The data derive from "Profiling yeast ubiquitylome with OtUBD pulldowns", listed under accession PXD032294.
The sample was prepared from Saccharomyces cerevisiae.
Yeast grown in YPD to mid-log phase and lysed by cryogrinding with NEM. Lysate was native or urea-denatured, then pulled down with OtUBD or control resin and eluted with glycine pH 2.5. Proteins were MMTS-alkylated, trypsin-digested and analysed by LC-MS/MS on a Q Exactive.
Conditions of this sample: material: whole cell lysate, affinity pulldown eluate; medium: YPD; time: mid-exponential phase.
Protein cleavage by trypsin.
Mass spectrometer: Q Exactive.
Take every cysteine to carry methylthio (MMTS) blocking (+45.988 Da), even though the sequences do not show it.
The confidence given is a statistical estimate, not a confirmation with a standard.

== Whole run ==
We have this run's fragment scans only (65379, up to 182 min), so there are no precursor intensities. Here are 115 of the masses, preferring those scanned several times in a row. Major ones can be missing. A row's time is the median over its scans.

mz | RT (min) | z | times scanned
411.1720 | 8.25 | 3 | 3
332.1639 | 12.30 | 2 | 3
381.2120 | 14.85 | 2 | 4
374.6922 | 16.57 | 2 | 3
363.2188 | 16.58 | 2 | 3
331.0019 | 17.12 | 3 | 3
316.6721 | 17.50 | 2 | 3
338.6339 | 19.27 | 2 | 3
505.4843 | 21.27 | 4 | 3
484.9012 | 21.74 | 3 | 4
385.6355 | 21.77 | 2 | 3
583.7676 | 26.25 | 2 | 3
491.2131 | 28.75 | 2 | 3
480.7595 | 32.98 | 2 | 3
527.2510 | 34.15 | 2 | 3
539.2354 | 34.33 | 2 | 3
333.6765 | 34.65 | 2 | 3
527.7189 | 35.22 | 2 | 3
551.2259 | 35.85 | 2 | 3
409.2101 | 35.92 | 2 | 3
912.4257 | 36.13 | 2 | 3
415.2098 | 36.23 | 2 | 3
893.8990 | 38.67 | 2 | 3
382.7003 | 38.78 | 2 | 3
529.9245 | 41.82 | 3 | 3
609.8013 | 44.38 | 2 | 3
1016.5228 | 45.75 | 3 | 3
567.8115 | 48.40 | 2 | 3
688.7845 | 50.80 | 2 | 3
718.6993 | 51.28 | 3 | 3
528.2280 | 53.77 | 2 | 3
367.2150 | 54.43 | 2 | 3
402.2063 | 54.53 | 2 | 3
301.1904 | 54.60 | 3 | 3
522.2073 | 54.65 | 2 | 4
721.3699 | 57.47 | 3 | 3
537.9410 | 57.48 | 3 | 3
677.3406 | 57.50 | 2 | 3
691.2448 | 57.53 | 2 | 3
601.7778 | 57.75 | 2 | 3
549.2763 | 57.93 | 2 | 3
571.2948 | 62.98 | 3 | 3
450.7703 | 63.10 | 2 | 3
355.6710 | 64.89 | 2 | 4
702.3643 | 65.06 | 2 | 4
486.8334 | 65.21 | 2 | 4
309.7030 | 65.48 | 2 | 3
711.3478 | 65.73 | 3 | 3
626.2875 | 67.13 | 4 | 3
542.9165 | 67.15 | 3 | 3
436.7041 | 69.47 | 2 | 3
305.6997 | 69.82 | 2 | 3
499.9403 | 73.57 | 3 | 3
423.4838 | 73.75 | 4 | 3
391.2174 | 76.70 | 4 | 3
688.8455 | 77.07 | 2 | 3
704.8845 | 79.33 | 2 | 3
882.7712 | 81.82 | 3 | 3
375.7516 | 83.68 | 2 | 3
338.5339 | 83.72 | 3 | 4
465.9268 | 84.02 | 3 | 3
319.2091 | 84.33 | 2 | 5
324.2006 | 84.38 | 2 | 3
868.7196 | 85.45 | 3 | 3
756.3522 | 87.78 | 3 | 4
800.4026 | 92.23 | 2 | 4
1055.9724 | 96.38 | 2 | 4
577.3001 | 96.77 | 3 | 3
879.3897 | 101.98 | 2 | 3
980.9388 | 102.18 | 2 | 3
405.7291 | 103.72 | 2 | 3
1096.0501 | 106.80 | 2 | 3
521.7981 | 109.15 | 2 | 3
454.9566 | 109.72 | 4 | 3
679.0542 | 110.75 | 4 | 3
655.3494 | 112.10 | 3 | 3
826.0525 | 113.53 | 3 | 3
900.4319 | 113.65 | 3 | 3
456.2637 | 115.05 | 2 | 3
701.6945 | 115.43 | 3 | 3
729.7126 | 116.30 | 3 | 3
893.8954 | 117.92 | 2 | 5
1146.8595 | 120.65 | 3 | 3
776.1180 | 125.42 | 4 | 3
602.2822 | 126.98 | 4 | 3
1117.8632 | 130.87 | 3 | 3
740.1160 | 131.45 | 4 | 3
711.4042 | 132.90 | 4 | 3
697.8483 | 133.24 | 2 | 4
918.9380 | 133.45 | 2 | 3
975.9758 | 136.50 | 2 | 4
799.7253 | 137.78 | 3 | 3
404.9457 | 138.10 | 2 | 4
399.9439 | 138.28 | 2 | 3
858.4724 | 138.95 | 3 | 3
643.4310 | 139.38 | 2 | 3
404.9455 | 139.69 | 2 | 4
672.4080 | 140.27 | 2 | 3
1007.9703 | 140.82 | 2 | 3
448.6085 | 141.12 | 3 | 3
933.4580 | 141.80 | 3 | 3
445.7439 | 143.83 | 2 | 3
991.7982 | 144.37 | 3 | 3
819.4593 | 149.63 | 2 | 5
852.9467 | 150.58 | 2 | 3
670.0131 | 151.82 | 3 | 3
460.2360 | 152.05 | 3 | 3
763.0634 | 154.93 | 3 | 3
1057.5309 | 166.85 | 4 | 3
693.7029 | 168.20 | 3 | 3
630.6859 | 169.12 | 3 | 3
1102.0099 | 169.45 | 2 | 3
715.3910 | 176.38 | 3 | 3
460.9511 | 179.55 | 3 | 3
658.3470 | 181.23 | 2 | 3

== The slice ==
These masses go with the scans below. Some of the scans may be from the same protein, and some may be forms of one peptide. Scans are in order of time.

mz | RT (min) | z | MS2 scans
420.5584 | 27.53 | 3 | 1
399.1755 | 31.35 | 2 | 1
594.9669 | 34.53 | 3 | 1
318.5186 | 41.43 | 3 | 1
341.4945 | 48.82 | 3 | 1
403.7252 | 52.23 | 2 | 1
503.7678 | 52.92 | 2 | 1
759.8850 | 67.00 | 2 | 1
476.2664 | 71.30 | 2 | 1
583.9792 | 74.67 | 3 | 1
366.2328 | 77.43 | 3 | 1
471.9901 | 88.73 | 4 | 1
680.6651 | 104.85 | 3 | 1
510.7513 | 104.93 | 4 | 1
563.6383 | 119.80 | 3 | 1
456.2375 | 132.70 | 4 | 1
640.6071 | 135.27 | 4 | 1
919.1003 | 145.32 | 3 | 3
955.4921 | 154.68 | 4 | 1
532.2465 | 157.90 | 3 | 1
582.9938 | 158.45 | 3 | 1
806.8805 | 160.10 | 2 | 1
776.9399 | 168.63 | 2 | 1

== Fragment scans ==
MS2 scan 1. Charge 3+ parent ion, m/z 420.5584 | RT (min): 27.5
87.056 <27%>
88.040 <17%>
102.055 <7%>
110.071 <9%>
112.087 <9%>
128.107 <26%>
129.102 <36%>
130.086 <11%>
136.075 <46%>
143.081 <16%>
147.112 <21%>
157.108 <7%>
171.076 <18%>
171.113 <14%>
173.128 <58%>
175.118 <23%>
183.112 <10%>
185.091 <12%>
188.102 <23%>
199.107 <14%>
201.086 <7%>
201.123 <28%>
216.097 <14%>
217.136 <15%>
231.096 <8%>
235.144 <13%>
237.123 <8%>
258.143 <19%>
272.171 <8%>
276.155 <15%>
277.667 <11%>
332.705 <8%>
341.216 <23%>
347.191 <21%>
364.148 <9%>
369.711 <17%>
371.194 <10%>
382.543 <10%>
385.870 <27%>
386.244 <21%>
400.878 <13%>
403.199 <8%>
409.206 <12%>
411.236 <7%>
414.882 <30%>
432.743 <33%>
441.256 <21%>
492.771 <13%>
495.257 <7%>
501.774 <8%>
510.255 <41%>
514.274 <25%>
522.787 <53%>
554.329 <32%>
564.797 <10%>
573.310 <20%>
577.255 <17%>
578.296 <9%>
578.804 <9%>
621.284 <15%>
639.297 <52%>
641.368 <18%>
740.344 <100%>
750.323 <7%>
Fragment annotation: y1 +R (175.118), y2 +P (272.171), y5 2+ +RPR (341.216), y7 2+ +AE (441.256), y8 2+ +Y (522.787), y9 2+ +T (573.310), y9 3+ (382.543), b2 +NT (216.097), y1-H2O (157.108), y5-NH3 2+ (332.705), y7-NH3 2+ (432.743), y8-NH3 2+ (514.274), y9-NH3 2+ (564.797), a1 (87.056), a2 (188.102), precursor-NH3 3+ (414.882), int YAE (364.148), E immonium (102.055), R-NH3 immonium (112.087), Y immonium (136.075)
Putative peptide: NTYAERPRPR
Confidence: confident, 99%
Other possibilities: none found
Protein: E3 ubiquitin-protein ligase TOM1 (TOM1, Q03280)

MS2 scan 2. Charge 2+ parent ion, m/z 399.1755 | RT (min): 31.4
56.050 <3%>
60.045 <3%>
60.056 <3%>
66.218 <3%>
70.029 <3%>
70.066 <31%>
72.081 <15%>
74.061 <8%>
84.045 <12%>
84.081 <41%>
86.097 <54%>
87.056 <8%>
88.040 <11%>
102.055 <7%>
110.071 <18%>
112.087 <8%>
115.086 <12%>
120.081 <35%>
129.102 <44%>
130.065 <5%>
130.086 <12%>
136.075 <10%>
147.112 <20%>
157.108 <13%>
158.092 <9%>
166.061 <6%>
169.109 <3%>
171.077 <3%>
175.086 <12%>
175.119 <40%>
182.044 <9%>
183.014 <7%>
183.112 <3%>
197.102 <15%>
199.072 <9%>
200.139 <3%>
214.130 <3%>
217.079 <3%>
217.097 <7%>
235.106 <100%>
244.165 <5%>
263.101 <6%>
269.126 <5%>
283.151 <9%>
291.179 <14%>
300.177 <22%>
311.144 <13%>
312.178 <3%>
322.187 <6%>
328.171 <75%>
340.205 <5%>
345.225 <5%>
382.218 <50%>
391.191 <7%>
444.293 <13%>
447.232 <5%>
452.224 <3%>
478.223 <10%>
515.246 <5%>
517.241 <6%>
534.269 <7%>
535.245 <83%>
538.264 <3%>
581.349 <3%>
Fragment annotation: y1 +R (175.119), y3 +SE (391.191), y4 +S (478.223), y5 +G (535.245), b2 +DF (263.101), y1-H2O (157.108), y1-NH3 (158.092), a1 (88.040), a2 (235.106), S immonium (60.045), E-H2O immonium (84.045), E immonium (102.055), R-NH3 immonium (112.087), F immonium (120.081)
Putative peptide: DFGSSER
Confidence: probable, 95%
Other possibilities: none found
Protein: E3 ubiquitin-protein ligase TOM1 (TOM1, Q03280)
Probably co-isolated: AAKEDPHVAVR (3+), giving y3 (345.225), y4 (444.293), b5 (515.246), y5 (581.349)

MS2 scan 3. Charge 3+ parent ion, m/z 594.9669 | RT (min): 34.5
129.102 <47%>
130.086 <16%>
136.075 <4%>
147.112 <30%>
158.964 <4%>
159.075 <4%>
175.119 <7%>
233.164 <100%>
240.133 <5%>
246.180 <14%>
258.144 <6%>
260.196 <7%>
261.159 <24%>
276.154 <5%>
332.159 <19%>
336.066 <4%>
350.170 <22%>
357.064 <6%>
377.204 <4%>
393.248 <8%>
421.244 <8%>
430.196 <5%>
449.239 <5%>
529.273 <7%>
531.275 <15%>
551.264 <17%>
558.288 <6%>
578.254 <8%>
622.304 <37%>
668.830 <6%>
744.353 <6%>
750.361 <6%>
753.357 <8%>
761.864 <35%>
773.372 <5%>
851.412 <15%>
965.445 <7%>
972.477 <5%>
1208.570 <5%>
Fragment annotation: y1 +K (147.112), y2 +E (276.154), y3 +T (377.204), y5 +SS (551.264), y6 +A (622.304), y7 +Q (750.361), y8 +T (851.412), y9 +N (965.445), y11 +DK (1208.570), y12 2+ +K (668.830), y14 2+ +GE (761.864), b2 +FL (261.159), y1-H2O (129.102), y1-NH3 (130.086), y2-H2O (258.144), y14-NH3 2+ (753.357), b5-NH3 (558.288), a2 (233.164), int AS (159.075)
Putative peptide: FLGEKDKNTQASSTEK
Confidence: confident, 99%
Other possibilities: none found
Protein: E3 ubiquitin-protein ligase TOM1 (TOM1, Q03280)

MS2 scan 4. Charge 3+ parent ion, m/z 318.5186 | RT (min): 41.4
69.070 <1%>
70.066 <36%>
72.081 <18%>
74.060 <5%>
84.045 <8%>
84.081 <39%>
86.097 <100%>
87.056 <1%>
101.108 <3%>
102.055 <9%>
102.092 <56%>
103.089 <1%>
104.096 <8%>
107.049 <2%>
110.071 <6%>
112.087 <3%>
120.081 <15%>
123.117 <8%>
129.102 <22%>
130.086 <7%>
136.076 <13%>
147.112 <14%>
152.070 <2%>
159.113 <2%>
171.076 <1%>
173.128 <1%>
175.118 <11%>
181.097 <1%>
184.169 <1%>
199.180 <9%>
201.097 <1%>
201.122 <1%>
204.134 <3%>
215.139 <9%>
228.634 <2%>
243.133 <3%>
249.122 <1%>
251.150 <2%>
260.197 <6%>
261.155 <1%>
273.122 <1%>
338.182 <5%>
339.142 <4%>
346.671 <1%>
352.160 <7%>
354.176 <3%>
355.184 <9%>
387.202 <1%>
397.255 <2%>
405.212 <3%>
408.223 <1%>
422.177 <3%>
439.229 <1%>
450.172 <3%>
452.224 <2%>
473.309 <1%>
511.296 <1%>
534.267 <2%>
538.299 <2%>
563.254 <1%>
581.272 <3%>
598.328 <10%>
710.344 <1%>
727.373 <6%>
Fragment annotation: y1 +K (147.112), y1 2+ (74.060), y2 +L (260.197), y3 +H (397.255), y4 +N (511.296), y5 +S (598.328), y6 +E (727.373), y1-H2O (129.102), y1-NH3 (130.086), y6-NH3 (710.344), y6-H2O 2+ (355.184), a2 (199.180), int SNH (339.142), int SNHL (452.224), E-H2O immonium (84.045), K-NH3 immonium (84.081), L/I immonium (86.097), N immonium (87.056), K immonium (101.108), E immonium (102.055), H immonium (110.071)
Putative peptide: LLESNHLK
Confidence: confident, 99%
Other possibilities: none found
Protein: E3 ubiquitin-protein ligase TOM1 (TOM1, Q03280)

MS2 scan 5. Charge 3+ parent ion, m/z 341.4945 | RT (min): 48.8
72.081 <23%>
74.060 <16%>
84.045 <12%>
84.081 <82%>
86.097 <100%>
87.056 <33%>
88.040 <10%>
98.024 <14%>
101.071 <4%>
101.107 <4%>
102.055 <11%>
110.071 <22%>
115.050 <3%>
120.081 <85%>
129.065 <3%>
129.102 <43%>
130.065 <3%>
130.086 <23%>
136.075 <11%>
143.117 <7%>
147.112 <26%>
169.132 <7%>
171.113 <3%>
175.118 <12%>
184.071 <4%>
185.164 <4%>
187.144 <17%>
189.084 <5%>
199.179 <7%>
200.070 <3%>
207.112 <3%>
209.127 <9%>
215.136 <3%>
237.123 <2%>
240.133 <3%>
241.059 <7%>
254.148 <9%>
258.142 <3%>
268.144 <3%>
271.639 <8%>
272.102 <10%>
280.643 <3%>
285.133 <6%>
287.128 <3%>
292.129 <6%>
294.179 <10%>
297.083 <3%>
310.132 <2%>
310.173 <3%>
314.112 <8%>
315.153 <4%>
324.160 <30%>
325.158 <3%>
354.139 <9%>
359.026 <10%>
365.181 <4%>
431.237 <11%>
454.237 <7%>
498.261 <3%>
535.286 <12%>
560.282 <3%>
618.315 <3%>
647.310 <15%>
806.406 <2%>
Fragment annotation: y1 +K (147.112), y1 2+ (74.060), y2 +F (294.179), y3 +H (431.237), y4 +E (560.282), y4 2+ (280.643), y5 +S (647.310), y5 2+ (324.160), y1-H2O (129.102), y1-NH3 (130.086), y4-H2O 2+ (271.639), y5-H2O 2+ (315.153), a1 (87.056), int SEH (354.139), E-H2O immonium (84.045), K-NH3 immonium (84.081), K immonium (101.107), E immonium (102.055), H immonium (110.071), F immonium (120.081)
Putative peptide: NNFSEHFK
Confidence: confident, 99%
Other possibilities: none found
Protein: E3 ubiquitin-protein ligase TOM1 (TOM1, Q03280)

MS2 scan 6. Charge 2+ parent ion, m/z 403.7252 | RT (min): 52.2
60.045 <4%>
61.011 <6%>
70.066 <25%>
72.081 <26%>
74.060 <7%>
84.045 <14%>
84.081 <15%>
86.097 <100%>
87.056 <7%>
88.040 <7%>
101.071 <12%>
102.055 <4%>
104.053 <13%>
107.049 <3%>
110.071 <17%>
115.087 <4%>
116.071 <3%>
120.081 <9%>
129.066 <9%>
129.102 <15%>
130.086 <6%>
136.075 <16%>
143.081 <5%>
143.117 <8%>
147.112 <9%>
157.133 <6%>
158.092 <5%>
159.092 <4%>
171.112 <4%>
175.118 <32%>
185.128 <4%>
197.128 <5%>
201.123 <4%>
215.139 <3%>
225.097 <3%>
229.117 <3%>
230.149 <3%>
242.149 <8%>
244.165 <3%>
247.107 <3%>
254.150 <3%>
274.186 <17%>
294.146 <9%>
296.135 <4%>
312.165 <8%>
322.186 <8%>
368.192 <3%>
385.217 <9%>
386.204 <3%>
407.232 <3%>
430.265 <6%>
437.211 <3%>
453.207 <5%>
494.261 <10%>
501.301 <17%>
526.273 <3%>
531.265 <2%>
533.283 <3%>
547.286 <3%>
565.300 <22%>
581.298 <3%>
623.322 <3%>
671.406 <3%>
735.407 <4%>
Fragment annotation: y1 +K (147.112), y2 +M(+15.99) (294.146), y3 +L (407.232), y4 +S (494.261), y5 +A (565.300), y7 +GI (735.407), b2 +AG (129.066), b3 +I (242.149), y1-H2O (129.102), y1-NH3 (130.086), y2-CH4SO (230.149), y4-CH4SO (430.265), y5-CH4SO (501.301), y5-H2O (547.286), y7-CH4SO (671.406), a2 (101.071), S immonium (60.045), K-NH3 immonium (84.081), L/I immonium (86.097), M immonium (104.053)
Putative peptide: AGIASLM(+15.99)K
Confidence: confident, 99%
Other possibilities: none found
Protein: E3 ubiquitin-protein ligase TOM1 (TOM1, Q03280)

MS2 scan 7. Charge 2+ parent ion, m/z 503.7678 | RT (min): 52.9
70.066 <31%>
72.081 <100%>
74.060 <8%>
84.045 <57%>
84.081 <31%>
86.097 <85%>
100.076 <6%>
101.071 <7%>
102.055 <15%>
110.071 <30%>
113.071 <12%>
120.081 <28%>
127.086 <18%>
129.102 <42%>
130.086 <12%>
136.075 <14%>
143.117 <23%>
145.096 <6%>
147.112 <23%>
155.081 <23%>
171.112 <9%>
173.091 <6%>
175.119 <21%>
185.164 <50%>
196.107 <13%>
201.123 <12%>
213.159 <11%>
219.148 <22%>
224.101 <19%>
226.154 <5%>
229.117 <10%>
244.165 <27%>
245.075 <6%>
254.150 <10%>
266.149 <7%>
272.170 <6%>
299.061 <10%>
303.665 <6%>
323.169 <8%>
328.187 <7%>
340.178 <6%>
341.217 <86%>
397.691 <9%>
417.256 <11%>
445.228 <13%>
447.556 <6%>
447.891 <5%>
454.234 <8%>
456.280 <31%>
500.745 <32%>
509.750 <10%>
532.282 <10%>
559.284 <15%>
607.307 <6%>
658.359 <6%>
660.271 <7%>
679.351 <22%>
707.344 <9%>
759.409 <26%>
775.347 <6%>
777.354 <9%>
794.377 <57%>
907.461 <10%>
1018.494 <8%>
Fragment annotation: y1 +R (175.119), y3 +NK (417.256), y4 +D (532.282), y5 +F (679.351), y5 2+ (340.178), y6 +D (794.377), y6 2+ (397.691), y7 +L (907.461), y7 2+ (454.234), b2 +VL (213.159), b3 +D (328.187), y6-NH3 (777.354), y7-H2O 2+ (445.228), a2 (185.164), V immonium (72.081), K-NH3 immonium (84.081), L/I immonium (86.097), F immonium (120.081)
Putative peptide: VLDFDNKR
Confidence: confident, 99%
Other possibilities: none found
Protein: E3 ubiquitin-protein ligase TOM1 (TOM1, Q03280)

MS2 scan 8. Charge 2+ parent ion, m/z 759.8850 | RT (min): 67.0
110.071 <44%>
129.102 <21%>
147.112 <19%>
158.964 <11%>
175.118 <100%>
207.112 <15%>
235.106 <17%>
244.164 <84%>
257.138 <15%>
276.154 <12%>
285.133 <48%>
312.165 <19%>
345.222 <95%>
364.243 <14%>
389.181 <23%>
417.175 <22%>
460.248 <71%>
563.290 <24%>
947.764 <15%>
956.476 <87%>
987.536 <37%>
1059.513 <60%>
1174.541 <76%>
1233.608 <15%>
Fragment annotation: y1 +R (175.118), y3 +AV (345.222), y4 +D (460.248), y10 (956.476), b2 +SF (235.106), b5 +TAR (563.290), b11 (1059.513), b12 +D (1174.541), b4-H2O (389.181), a2 (207.112)
Putative peptide: SFTARPLGGGDDAVR
Confidence: probable, 90%
Other possibilities: none found
Protein: E3 ubiquitin-protein ligase TOM1 (TOM1, Q03280)

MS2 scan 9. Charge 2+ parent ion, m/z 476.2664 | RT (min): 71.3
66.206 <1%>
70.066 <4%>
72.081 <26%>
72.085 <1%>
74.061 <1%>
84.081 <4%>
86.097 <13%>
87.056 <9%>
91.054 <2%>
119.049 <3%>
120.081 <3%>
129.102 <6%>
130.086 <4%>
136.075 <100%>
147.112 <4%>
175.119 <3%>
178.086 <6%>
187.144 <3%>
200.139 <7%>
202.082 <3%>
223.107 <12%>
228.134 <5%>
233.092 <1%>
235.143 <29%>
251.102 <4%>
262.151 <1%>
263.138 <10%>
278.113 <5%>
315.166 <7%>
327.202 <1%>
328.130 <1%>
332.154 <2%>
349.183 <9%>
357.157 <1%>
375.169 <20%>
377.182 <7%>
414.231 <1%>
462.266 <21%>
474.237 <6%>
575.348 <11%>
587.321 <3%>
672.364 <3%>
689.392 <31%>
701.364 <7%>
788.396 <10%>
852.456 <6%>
Fragment annotation: y1 +R (175.119), y2 +S (262.151), y3 +S (349.183), y4 +I (462.266), y5 +I (575.348), y6 +N (689.392), y7 +Y (852.456), b2 +VY (263.138), b3 +N (377.182), y3-NH3 (332.154), b6-H2O (672.364), a2 (235.143), int NI-CO (200.139), int NI (228.134), int YN (278.113), V immonium (72.081), L/I immonium (86.097), N immonium (87.056), Y immonium (136.075)
Putative peptide: VYNIISSR
Confidence: confident, 99%
Other possibilities: none found
Protein: E3 ubiquitin-protein ligase TOM1 (TOM1, Q03280)

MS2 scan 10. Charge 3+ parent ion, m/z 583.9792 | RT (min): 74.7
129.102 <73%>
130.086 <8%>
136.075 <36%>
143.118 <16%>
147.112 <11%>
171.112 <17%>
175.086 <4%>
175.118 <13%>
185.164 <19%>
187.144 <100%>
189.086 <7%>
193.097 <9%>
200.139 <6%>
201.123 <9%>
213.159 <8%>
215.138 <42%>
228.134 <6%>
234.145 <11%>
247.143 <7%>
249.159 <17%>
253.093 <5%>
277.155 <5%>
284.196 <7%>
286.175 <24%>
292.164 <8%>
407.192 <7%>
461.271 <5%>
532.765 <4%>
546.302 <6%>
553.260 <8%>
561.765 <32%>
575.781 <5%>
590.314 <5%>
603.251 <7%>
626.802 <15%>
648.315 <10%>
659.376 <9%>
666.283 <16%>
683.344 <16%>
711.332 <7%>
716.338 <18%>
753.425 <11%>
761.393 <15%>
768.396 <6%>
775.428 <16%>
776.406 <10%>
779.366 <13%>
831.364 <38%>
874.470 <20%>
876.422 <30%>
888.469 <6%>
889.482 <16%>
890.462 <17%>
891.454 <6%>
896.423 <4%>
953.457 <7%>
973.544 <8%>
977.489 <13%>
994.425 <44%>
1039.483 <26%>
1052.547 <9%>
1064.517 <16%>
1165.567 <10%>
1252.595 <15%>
Fragment annotation: y1 +K (147.112), y2 +S (234.145), y4 +NL (461.271), y5 +E (590.314), y7 +GK (775.428), y8 +N(+0.98) (890.462), y9 +S (977.489), y10 +S (1064.517), y10 2+ (532.765), y11 +T (1165.567), y12 +S (1252.595), y12 2+ (626.802), y13 2+ +L (683.344), y15 2+ +AV (768.396), b2 +TL (215.138), b3 +A (286.175), y1-H2O (129.102), y1-NH3 (130.086), a2 (187.144), int LAV (284.196)
Putative peptide: TLAVLSTSSN(+0.98)GKENLSK
Confidence: confident, 98%
Other possibilities: none found
Protein: E3 ubiquitin-protein ligase TOM1 (TOM1, Q03280)

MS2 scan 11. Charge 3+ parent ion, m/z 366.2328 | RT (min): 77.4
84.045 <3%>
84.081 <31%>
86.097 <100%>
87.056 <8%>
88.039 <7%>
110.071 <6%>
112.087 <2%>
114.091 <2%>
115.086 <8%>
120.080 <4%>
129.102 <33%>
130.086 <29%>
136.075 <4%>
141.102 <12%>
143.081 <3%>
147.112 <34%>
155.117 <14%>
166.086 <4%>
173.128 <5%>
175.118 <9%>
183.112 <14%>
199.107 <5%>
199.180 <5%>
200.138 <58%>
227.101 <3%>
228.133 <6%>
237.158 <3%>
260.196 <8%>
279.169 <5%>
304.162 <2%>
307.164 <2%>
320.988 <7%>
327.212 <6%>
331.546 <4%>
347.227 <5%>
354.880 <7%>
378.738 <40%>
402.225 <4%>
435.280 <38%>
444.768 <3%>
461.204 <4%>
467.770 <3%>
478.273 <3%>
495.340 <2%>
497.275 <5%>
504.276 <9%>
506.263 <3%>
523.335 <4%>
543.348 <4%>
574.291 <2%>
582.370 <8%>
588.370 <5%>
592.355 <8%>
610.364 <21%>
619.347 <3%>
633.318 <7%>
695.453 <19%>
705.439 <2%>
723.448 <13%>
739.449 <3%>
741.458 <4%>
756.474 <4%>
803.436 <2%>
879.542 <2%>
Fragment annotation: y1 +K (147.112), y2 +L (260.196), y3 +S (347.227), y5 +PV (543.348), y7 +GR (756.474), y7 2+ (378.738), y8 2+ +L (435.280), b2 +NI (228.133), y1-H2O (129.102), y1-NH3 (130.086), y7-NH3 (739.449), a1 (87.056), a2 (200.138), int LGR (327.212), K-NH3 immonium (84.081), L/I immonium (86.097), R-NH3 immonium (112.087)
Putative peptide: NILGRPVSLK
Confidence: confident, 99%
Other possibilities: none found
Protein: E3 ubiquitin-protein ligase TOM1 (TOM1, Q03280)

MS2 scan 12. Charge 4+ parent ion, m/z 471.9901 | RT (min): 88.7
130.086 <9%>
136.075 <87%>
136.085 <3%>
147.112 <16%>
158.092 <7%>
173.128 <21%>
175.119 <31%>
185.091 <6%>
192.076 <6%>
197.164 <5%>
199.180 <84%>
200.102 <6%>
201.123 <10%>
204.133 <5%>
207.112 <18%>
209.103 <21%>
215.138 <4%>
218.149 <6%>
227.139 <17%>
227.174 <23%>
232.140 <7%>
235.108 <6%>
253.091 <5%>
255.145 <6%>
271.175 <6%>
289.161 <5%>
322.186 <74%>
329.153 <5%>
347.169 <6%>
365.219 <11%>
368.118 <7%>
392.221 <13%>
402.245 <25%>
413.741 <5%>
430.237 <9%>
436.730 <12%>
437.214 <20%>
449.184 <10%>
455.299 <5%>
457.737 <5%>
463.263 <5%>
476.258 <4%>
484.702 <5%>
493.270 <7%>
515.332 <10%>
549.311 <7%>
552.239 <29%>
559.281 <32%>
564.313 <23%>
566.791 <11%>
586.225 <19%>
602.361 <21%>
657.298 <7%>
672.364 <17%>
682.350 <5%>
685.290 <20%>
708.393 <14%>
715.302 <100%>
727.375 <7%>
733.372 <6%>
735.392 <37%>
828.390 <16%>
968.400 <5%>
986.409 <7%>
Fragment annotation: y1 +R (175.119), y2 +N (289.161), y3 +L (402.245), y4 +L (515.332), y5 +S (602.361), b9 (986.409), y1-NH3 (158.092), b8-H2O 2+ (449.184), b9-H2O (968.400), b9-H2O 2+ (484.702)
Putative peptide: THFHSAM(+15.99)SAPSLSLLNR
Confidence: probable, 90%
Other possibilities: none found
Protein: E3 ubiquitin-protein ligase TOM1 (TOM1, Q03280)

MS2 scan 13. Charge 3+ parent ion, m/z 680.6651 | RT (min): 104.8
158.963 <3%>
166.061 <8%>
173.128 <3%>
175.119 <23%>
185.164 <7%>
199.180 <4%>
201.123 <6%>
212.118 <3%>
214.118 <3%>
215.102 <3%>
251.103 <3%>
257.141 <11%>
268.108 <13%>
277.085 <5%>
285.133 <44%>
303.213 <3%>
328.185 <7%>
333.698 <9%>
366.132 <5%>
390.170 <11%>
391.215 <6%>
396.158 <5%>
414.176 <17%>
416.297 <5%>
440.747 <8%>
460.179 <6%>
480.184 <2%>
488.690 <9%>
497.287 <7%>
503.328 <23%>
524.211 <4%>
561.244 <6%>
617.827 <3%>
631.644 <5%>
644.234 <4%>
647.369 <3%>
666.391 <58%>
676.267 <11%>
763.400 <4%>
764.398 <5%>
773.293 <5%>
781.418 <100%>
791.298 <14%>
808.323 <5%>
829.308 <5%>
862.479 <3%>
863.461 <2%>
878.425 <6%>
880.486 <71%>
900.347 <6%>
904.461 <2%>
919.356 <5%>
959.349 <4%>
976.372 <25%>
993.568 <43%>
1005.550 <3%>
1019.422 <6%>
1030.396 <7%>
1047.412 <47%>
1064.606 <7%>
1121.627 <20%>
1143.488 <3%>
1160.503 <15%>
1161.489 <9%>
Fragment annotation: y1 +R (175.119), y2 +K (303.213), y3 +L (416.297), y4 +S (503.328), y5 +Y (666.391), y5 2+ (333.698), y6 +D (781.418), y6 2+ (391.215), y7 +V (880.486), y7 2+ (440.747), y8 +L (993.568), y8 2+ (497.287), y9 +A (1064.606), y10 +G (1121.627), y15 2+ (878.425), y16 3+ +H (631.644), b2 +FH (285.133), b3 +E (414.176), b4 +F (561.244), b5 +D (676.267), b6 +D (791.298), b7 +Q (919.356), b7 2+ (460.179), b8 +G (976.372), b8 2+ (488.690), b9 +A (1047.412), b9 2+ (524.211), b10 +L (1160.503), y6-H2O (763.400), y6-NH3 (764.398), y7-H2O (862.479), y7-NH3 (863.461), b6-H2O (773.293), b8-NH3 (959.349), b8-NH3 2+ (480.184), b9-NH3 (1030.396), a2 (257.141), a9 (1019.422), int SL-CO (173.128), int SL (201.123), int VD (215.102), int YS (251.103), int LVD (328.185)
Putative peptide: FHEFDDQGALVDYSLKR
Confidence: confident, 99%
Other possibilities: none found
Protein: E3 ubiquitin-protein ligase TOM1 (TOM1, Q03280)

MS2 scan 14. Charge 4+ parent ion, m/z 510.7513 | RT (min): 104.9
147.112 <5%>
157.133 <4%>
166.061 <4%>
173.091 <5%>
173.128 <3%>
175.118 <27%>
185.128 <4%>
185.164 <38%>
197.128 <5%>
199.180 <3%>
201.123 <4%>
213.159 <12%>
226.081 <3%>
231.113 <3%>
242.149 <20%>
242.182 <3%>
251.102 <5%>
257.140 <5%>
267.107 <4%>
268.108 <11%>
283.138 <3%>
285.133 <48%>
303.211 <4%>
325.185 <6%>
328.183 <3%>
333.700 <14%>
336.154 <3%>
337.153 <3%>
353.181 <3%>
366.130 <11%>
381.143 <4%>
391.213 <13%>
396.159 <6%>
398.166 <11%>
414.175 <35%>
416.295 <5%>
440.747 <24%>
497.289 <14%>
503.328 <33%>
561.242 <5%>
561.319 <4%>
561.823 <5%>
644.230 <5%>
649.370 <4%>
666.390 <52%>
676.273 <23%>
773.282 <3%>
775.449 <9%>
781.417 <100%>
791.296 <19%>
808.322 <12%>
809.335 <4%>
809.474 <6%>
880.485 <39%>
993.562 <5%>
The same neutral mass as scan 13, in a different charge state and at about the same time. Recurring here: scan 13's y5, y5 2+, y6, y6 2+, y7, y7 2+, y8 and y8 2+.
Fragment annotation: y1 +R (175.118), y2 +K (303.211), y3 +L (416.295), y4 +S (503.328), y5 +Y (666.390), y5 2+ (333.700), y6 +D (781.417), y6 2+ (391.213), y7 +V (880.485), y7 2+ (440.747), y8 +L (993.562), y8 2+ (497.289), y10 2+ +GA (561.319), b2 +FH (285.133), b3 +E (414.175), b4 +F (561.242), b5 +D (676.273), b6 +D (791.296), y5-NH3 (649.370), y5-NH3 2+ (325.185), b6-H2O (773.282), a2 (257.140), int AL-CO (157.133), int SL-CO (173.128), int AL (185.128), int LV-CO (185.164), int SL (201.123), int LV (213.159), int GAL (242.149), int YS (251.102), int HE (267.107), int LVD (328.183), int DYS (366.130), y10 2+ isotope (561.823)
Putative peptide: FHEFDDQGALVDYSLKR
Confidence: confident, 99%
Other possibilities: none found
Protein: E3 ubiquitin-protein ligase TOM1 (TOM1, Q03280)

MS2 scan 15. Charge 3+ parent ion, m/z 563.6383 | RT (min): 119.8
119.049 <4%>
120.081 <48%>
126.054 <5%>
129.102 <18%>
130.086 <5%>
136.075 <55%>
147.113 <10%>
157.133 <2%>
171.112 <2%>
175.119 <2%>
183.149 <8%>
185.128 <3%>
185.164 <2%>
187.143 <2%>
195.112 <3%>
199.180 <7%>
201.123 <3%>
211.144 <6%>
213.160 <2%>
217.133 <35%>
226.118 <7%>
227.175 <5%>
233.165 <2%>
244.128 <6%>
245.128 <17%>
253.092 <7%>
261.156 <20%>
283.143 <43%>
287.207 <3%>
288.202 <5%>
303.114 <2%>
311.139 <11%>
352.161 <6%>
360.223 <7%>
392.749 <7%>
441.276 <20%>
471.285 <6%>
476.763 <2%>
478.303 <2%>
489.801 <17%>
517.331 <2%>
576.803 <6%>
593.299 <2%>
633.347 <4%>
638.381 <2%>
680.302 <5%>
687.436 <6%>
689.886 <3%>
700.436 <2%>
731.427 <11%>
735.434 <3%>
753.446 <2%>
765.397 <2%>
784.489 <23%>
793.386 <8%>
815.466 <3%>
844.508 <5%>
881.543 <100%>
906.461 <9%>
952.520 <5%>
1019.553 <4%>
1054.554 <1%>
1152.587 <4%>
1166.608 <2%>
Fragment annotation: y1 +K (147.113), y2 +N (261.156), y3 +V (360.223), y6 +NLI (700.436), y7 +D (815.466), y8 +H (952.520), y8 2+ (476.763), y10 +AE (1152.587), y10 2+ (576.803), y11 2+ +I (633.347), y12 2+ +L (689.886), b2 +YF (311.139), y1-H2O (129.102), y1-NH3 (130.086), y2-NH3 (244.128), a2 (283.143), F immonium (120.081), Y immonium (136.075)
Putative peptide: YFLIAEHDNLIVNK
Confidence: confident, 99%
Other possibilities: none found
Protein: E3 ubiquitin-protein ligase TOM1 (TOM1, Q03280)

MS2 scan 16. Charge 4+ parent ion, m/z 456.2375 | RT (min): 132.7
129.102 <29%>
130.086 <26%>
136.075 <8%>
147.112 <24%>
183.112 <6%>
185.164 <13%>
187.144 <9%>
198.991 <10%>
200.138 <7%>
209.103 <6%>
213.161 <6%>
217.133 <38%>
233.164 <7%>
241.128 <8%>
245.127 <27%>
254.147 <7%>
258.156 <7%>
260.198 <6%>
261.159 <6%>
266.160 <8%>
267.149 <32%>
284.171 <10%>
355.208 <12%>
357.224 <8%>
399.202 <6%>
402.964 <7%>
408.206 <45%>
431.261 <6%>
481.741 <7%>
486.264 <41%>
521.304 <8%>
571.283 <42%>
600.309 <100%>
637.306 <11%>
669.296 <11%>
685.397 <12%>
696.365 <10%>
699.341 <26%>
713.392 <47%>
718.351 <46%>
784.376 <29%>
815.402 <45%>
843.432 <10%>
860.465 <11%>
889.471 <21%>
Fragment annotation: y1 +K (147.112), y2 +H (284.171), y3 +A (355.208), y5 +TD (571.283), y6 +F (718.351), y7 +P (815.402), y7 2+ (408.206), y8 2+ +F (481.741), b2 +TR (258.156), b3 +V (357.224), b4 +E (486.264), b5 +N (600.309), b6 +L (713.392), b7 +F (860.465), y1-H2O (129.102), y1-NH3 (130.086), y2-H2O (266.160), y7-H2O 2+ (399.202), b2-NH3 (241.128), b6-NH3 (696.365), b7-NH3 (843.432), a6 (685.397), int AH (209.103), int FP-CO (217.133), int LF-CO (233.164), int FP (245.127), int LF (261.159), int PFTDAH (669.296)
Putative peptide: TRVENLFFPFTDAHK
Confidence: confident, 99%
Other possibilities: none found
Protein: E3 ubiquitin-protein ligase TOM1 (TOM1, Q03280)

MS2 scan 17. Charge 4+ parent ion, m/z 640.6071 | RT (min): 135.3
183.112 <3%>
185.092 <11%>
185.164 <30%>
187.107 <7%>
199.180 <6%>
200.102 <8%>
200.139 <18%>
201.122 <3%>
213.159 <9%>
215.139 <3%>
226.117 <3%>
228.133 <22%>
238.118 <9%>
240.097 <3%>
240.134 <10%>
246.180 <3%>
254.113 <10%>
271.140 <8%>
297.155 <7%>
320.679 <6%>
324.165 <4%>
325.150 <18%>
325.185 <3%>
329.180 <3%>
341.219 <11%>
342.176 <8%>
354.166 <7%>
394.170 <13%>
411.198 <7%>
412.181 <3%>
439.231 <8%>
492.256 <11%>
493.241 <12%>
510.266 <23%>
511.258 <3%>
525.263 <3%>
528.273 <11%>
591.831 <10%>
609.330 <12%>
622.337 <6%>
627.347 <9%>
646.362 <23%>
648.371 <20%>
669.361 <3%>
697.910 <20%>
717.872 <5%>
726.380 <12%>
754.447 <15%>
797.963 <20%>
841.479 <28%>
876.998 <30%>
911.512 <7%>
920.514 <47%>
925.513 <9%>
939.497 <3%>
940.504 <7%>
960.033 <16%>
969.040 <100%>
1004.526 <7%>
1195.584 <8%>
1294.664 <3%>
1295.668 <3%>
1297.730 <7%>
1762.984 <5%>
Fragment annotation: y2 +VK (246.180), y10 (1195.584), y11 +V (1294.664), y17 2+ (939.497), b2 +VI (213.159), b15 2+ (797.963), y7-NH3 2+ (439.231), a2 (185.164), y11 isotope (1295.668)
Putative peptide: VINLIEGGKDIIVTEANKQDYVK
Confidence: probable, 90%
Other possibilities: none found
Protein: E3 ubiquitin-protein ligase TOM1 (TOM1, Q03280)

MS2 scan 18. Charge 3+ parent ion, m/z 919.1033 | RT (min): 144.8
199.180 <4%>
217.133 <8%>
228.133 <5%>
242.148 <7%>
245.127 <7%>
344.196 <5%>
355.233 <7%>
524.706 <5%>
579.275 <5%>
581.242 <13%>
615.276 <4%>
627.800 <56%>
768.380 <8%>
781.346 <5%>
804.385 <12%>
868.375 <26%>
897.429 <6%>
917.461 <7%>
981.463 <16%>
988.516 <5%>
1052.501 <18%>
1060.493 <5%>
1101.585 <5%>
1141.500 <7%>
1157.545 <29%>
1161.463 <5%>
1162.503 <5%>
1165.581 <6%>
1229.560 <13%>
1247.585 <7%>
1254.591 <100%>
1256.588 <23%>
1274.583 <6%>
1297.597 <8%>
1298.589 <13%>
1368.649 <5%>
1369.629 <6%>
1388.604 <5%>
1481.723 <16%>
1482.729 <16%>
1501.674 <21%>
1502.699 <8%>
Fragment annotation: y6 (768.380), y7 +E (897.429), y8 +Y (1060.493), y9 +P (1157.545), y9 2+ (579.275), y10 +P (1254.591), y10 2+ (627.800), y12 +NL (1481.723), y20 2+ (1229.560), b10 (1161.463), b10 2+ (581.242), b12 +LN (1388.604), b13 +L (1501.674), int LN (228.133), int QL (242.148), y12 isotope (1482.729)
Putative peptide: LPSSHTCFNQLNLPPYESYETLR
Confidence: probable, 90%
Other possibilities: none found
Protein: E3 ubiquitin-protein ligase TOM1 (TOM1, Q03280)
Probably co-isolated: LLSGSNSEDVSASPFVIALSNTGSM(+15.99)GAK (3+), giving y8 (781.346), y9 (868.375), y10 (981.463), y11 (1052.501), y12 (1165.581)

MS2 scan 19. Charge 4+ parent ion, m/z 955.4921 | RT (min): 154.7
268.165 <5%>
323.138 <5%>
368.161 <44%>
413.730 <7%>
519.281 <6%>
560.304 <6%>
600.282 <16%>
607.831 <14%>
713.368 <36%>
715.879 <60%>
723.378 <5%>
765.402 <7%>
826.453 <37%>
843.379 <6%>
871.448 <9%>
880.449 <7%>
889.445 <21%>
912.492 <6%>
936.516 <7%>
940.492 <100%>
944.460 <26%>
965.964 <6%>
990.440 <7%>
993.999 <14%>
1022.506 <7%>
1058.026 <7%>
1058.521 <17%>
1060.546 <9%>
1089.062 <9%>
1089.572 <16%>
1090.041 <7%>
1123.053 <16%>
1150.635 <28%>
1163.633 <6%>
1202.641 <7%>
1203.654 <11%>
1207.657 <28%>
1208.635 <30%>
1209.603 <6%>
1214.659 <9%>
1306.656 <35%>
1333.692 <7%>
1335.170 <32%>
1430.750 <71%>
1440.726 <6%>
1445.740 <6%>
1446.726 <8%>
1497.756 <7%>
Fragment annotation: y12 (1214.659), y12 2+ (607.831), y15 2+ +ISD (765.402), y18 2+ +END (944.460), y19 2+ +V (993.999), y20 2+ +Q (1058.026), y25 2+ (1306.656), y25 3+ (871.448), y26 2+ +G (1335.170), b5 (600.282), b6 +L (713.368), b7 +I (826.453), b7 2+ (413.730), b8 +N (940.492), b9 2+ +P (519.281), b10 +L (1150.635), b11 +G (1207.657), b14-NH3 (1445.740), b14-NH3 2+ (723.378), int PLG (268.165)
Putative peptide: RNQSNLINPLGPTGLEQVENDISDQVTVAGSGSRPR
Confidence: probable, 90%
Other possibilities: none found
Protein: E3 ubiquitin-protein ligase TOM1 (TOM1, Q03280)

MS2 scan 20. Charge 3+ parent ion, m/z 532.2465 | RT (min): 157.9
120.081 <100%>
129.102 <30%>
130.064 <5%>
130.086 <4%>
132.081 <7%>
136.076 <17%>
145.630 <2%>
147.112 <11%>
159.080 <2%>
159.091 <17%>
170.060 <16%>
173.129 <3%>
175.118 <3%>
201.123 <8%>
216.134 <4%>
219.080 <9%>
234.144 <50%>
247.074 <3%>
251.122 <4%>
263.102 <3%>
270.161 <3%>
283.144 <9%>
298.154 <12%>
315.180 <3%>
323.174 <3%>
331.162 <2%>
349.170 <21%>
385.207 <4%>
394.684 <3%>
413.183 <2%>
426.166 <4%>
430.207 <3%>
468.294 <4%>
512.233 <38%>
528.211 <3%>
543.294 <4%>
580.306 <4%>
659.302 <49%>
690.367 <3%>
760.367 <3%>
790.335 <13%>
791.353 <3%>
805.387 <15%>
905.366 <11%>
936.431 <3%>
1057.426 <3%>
Fragment annotation: y1 +K (147.112), y2 +S (234.144), y3 +D (349.170), y4 +Y (512.233), y5 +F (659.302), y6 +M (790.335), y7 +D (905.366), b2 +WK (315.180), b3 +D (430.207), b4 +I (543.294), b5 +F (690.367), b6 +D (805.387), b7 +M (936.431), y1-H2O (129.102), y1-NH3 (130.086), y2-H2O (216.134), y3-H2O (331.162), b2-NH3 (298.154), b3-NH3 (413.183), b6-NH3 2+ (394.684), int DM-CO (219.080), int DM (247.074), int FD (263.102), int FYD (426.166), F immonium (120.081), Y immonium (136.076), W immonium (159.091)
Putative peptide: WKDIFDMFYDSK
Confidence: confident, 99%
Other possibilities: none found
Protein: E3 ubiquitin-protein ligase TOM1 (TOM1, Q03280)

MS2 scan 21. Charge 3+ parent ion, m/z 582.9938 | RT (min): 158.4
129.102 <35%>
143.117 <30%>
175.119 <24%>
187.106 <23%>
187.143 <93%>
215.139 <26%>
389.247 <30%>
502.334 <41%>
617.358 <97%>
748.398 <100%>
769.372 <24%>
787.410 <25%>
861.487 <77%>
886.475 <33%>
Fragment annotation: y1 +R (175.119), y3 +LT (389.247), y4 +L (502.334), y5 +D (617.358), y6 +M (748.398), y7 +L (861.487), b7 (787.410), b8 +V (886.475), int SV (187.106), int IT-CO (187.143), int IT (215.139)
Putative peptide: KLITDESVLMDLLTR
Confidence: confident, 99%
Other possibilities: none found
Protein: E3 ubiquitin-protein ligase TOM1 (TOM1, Q03280)

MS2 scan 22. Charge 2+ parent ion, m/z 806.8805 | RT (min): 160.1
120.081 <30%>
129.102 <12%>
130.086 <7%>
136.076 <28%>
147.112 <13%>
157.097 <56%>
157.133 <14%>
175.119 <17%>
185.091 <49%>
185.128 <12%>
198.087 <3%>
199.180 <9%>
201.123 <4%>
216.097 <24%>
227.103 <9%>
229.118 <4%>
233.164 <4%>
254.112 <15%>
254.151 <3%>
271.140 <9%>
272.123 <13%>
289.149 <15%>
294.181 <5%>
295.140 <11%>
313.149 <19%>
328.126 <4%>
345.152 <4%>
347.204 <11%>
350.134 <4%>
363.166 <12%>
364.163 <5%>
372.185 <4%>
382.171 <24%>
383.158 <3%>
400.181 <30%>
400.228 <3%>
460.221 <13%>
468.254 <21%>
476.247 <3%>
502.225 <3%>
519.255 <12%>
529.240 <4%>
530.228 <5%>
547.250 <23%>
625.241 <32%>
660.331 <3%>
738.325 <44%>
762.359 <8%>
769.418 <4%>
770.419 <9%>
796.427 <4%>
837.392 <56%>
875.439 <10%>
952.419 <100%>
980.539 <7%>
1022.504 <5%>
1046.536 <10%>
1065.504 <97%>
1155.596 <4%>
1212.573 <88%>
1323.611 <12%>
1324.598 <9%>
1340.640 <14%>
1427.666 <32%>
Fragment annotation: y1 +R (175.119), y3 +TA (347.204), y4 +E (476.247), y5 +C (625.241), y6 +L (738.325), y7 +V (837.392), y8 +D (952.419), y9 +I (1065.504), y10 +F (1212.573), y11 +Q (1340.640), y12 +S (1427.666), b2 +SP (185.091), b3 +S (272.123), b4 +Q (400.181), b5 +F (547.250), b6 +I (660.331), y11-NH3 (1323.611), b3-H2O (254.112), b4-H2O (382.171), b4-NH3 (383.158), b5-H2O (529.240), b5-NH3 (530.228), a2 (157.097), a4 (372.185), a5 (519.255), int SQ-H2O (198.087), int ID-CO (201.123), int SQ (216.097), int ID (229.118), int PSQ-H2O (295.140), int PSQ (313.149), int SQF-H2O (345.152), int SQF (363.166), int PSQF (460.221), F immonium (120.081)
Putative peptide: SPSQFIDVLCETAR via the M+1 peak
Confidence: confident, 99%
Other possibilities: none found
Protein: E3 ubiquitin-protein ligase TOM1 (TOM1, Q03280)

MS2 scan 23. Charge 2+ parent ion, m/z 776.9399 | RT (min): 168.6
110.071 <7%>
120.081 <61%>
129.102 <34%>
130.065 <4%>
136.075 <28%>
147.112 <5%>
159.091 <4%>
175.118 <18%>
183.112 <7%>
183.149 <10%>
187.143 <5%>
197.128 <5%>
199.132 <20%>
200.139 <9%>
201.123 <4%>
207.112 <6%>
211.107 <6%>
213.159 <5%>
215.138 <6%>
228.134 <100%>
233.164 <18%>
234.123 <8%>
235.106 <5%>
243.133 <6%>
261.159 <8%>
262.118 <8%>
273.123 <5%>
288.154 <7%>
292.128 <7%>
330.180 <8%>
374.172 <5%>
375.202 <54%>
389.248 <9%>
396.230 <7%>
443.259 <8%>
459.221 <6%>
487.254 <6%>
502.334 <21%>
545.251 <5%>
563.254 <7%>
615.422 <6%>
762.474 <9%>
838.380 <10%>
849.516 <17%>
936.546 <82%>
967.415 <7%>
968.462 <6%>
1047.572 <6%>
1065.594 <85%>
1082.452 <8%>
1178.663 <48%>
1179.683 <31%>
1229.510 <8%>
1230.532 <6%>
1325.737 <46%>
Fragment annotation: y1 +R (175.118), y3 +LT (389.248), y4 +L (502.334), y5 +L (615.422), y6 +F (762.474), y7 +S (849.516), y8 +S (936.546), y9 +E (1065.594), y10 +L (1178.663), y11 +F (1325.737), b2 +IN (228.134), b3 +F (375.202), y9-H2O (1047.572), b2-NH3 (211.107), a2 (200.139), int LT-CO (187.143), int LT-H2O (197.128), int SF-CO (207.112), int LT (215.138), int FL-CO (233.164), int NF-CO (234.123), int SF (235.106), int LE (243.133), int FL (261.159), int NF (262.118), F immonium (120.081)
Putative peptide: INFLESSFLLLTR
Confidence: confident, 99%
Other possibilities: none found
Protein: E3 ubiquitin-protein ligase TOM1 (TOM1, Q03280)

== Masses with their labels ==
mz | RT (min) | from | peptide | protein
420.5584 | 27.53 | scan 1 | NTYAERPRPR | TOM1
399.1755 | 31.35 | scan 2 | DFGSSER | TOM1
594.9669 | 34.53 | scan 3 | FLGEKDKNTQASSTEK | TOM1
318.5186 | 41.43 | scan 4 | LLESNHLK | TOM1
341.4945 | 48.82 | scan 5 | NNFSEHFK | TOM1
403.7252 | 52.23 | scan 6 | AGIASLM(+15.99)K | TOM1
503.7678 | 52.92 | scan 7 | VLDFDNKR | TOM1
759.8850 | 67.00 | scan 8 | SFTARPLGGGDDAVR | TOM1
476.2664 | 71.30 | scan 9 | VYNIISSR | TOM1
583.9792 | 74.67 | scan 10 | TLAVLSTSSN(+0.98)GKENLSK | TOM1
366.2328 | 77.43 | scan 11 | NILGRPVSLK | TOM1
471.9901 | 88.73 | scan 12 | THFHSAM(+15.99)SAPSLSLLNR | TOM1
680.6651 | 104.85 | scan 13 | FHEFDDQGALVDYSLKR | TOM1
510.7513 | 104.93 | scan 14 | FHEFDDQGALVDYSLKR | TOM1
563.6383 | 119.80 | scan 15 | YFLIAEHDNLIVNK | TOM1
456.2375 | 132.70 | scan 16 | TRVENLFFPFTDAHK | TOM1
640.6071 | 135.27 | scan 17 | VINLIEGGKDIIVTEANKQDYVK | TOM1
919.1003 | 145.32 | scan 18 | LPSSHTCFNQLNLPPYESYETLR | TOM1
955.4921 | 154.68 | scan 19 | RNQSNLINPLGPTGLEQVENDISDQVTVAGSGSRPR | TOM1
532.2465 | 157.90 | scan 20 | WKDIFDMFYDSK | TOM1
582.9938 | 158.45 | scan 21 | KLITDESVLMDLLTR | TOM1
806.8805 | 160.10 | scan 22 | SPSQFIDVLCETAR via the M+1 peak | TOM1
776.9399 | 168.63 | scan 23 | INFLESSFLLLTR | TOM1

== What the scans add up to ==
- Scans 1, 2, 3, 4, 5, 6, 7, 8, 9, 10, 11, 12, 13, 14, 15, 16, 17, 18, 19, 20, 21, 22 and 23: 22 peptides of E3 ubiquitin-protein ligase TOM1 (TOM1, Q03280). These scans cover residues 1495-1507, 1527-1541, 1557-1603, 1685-1694, 1781-1788, 1869-1876, 2144-2160, 2163-2198, 2231-2242, 2458-2465, 2517-2524, 2566-2579, 2608-2622, 2630-2646, 2846-2860, 2887-2894, 3030-3039, 3080-3102 and 3222-3251 of its 3268 residues.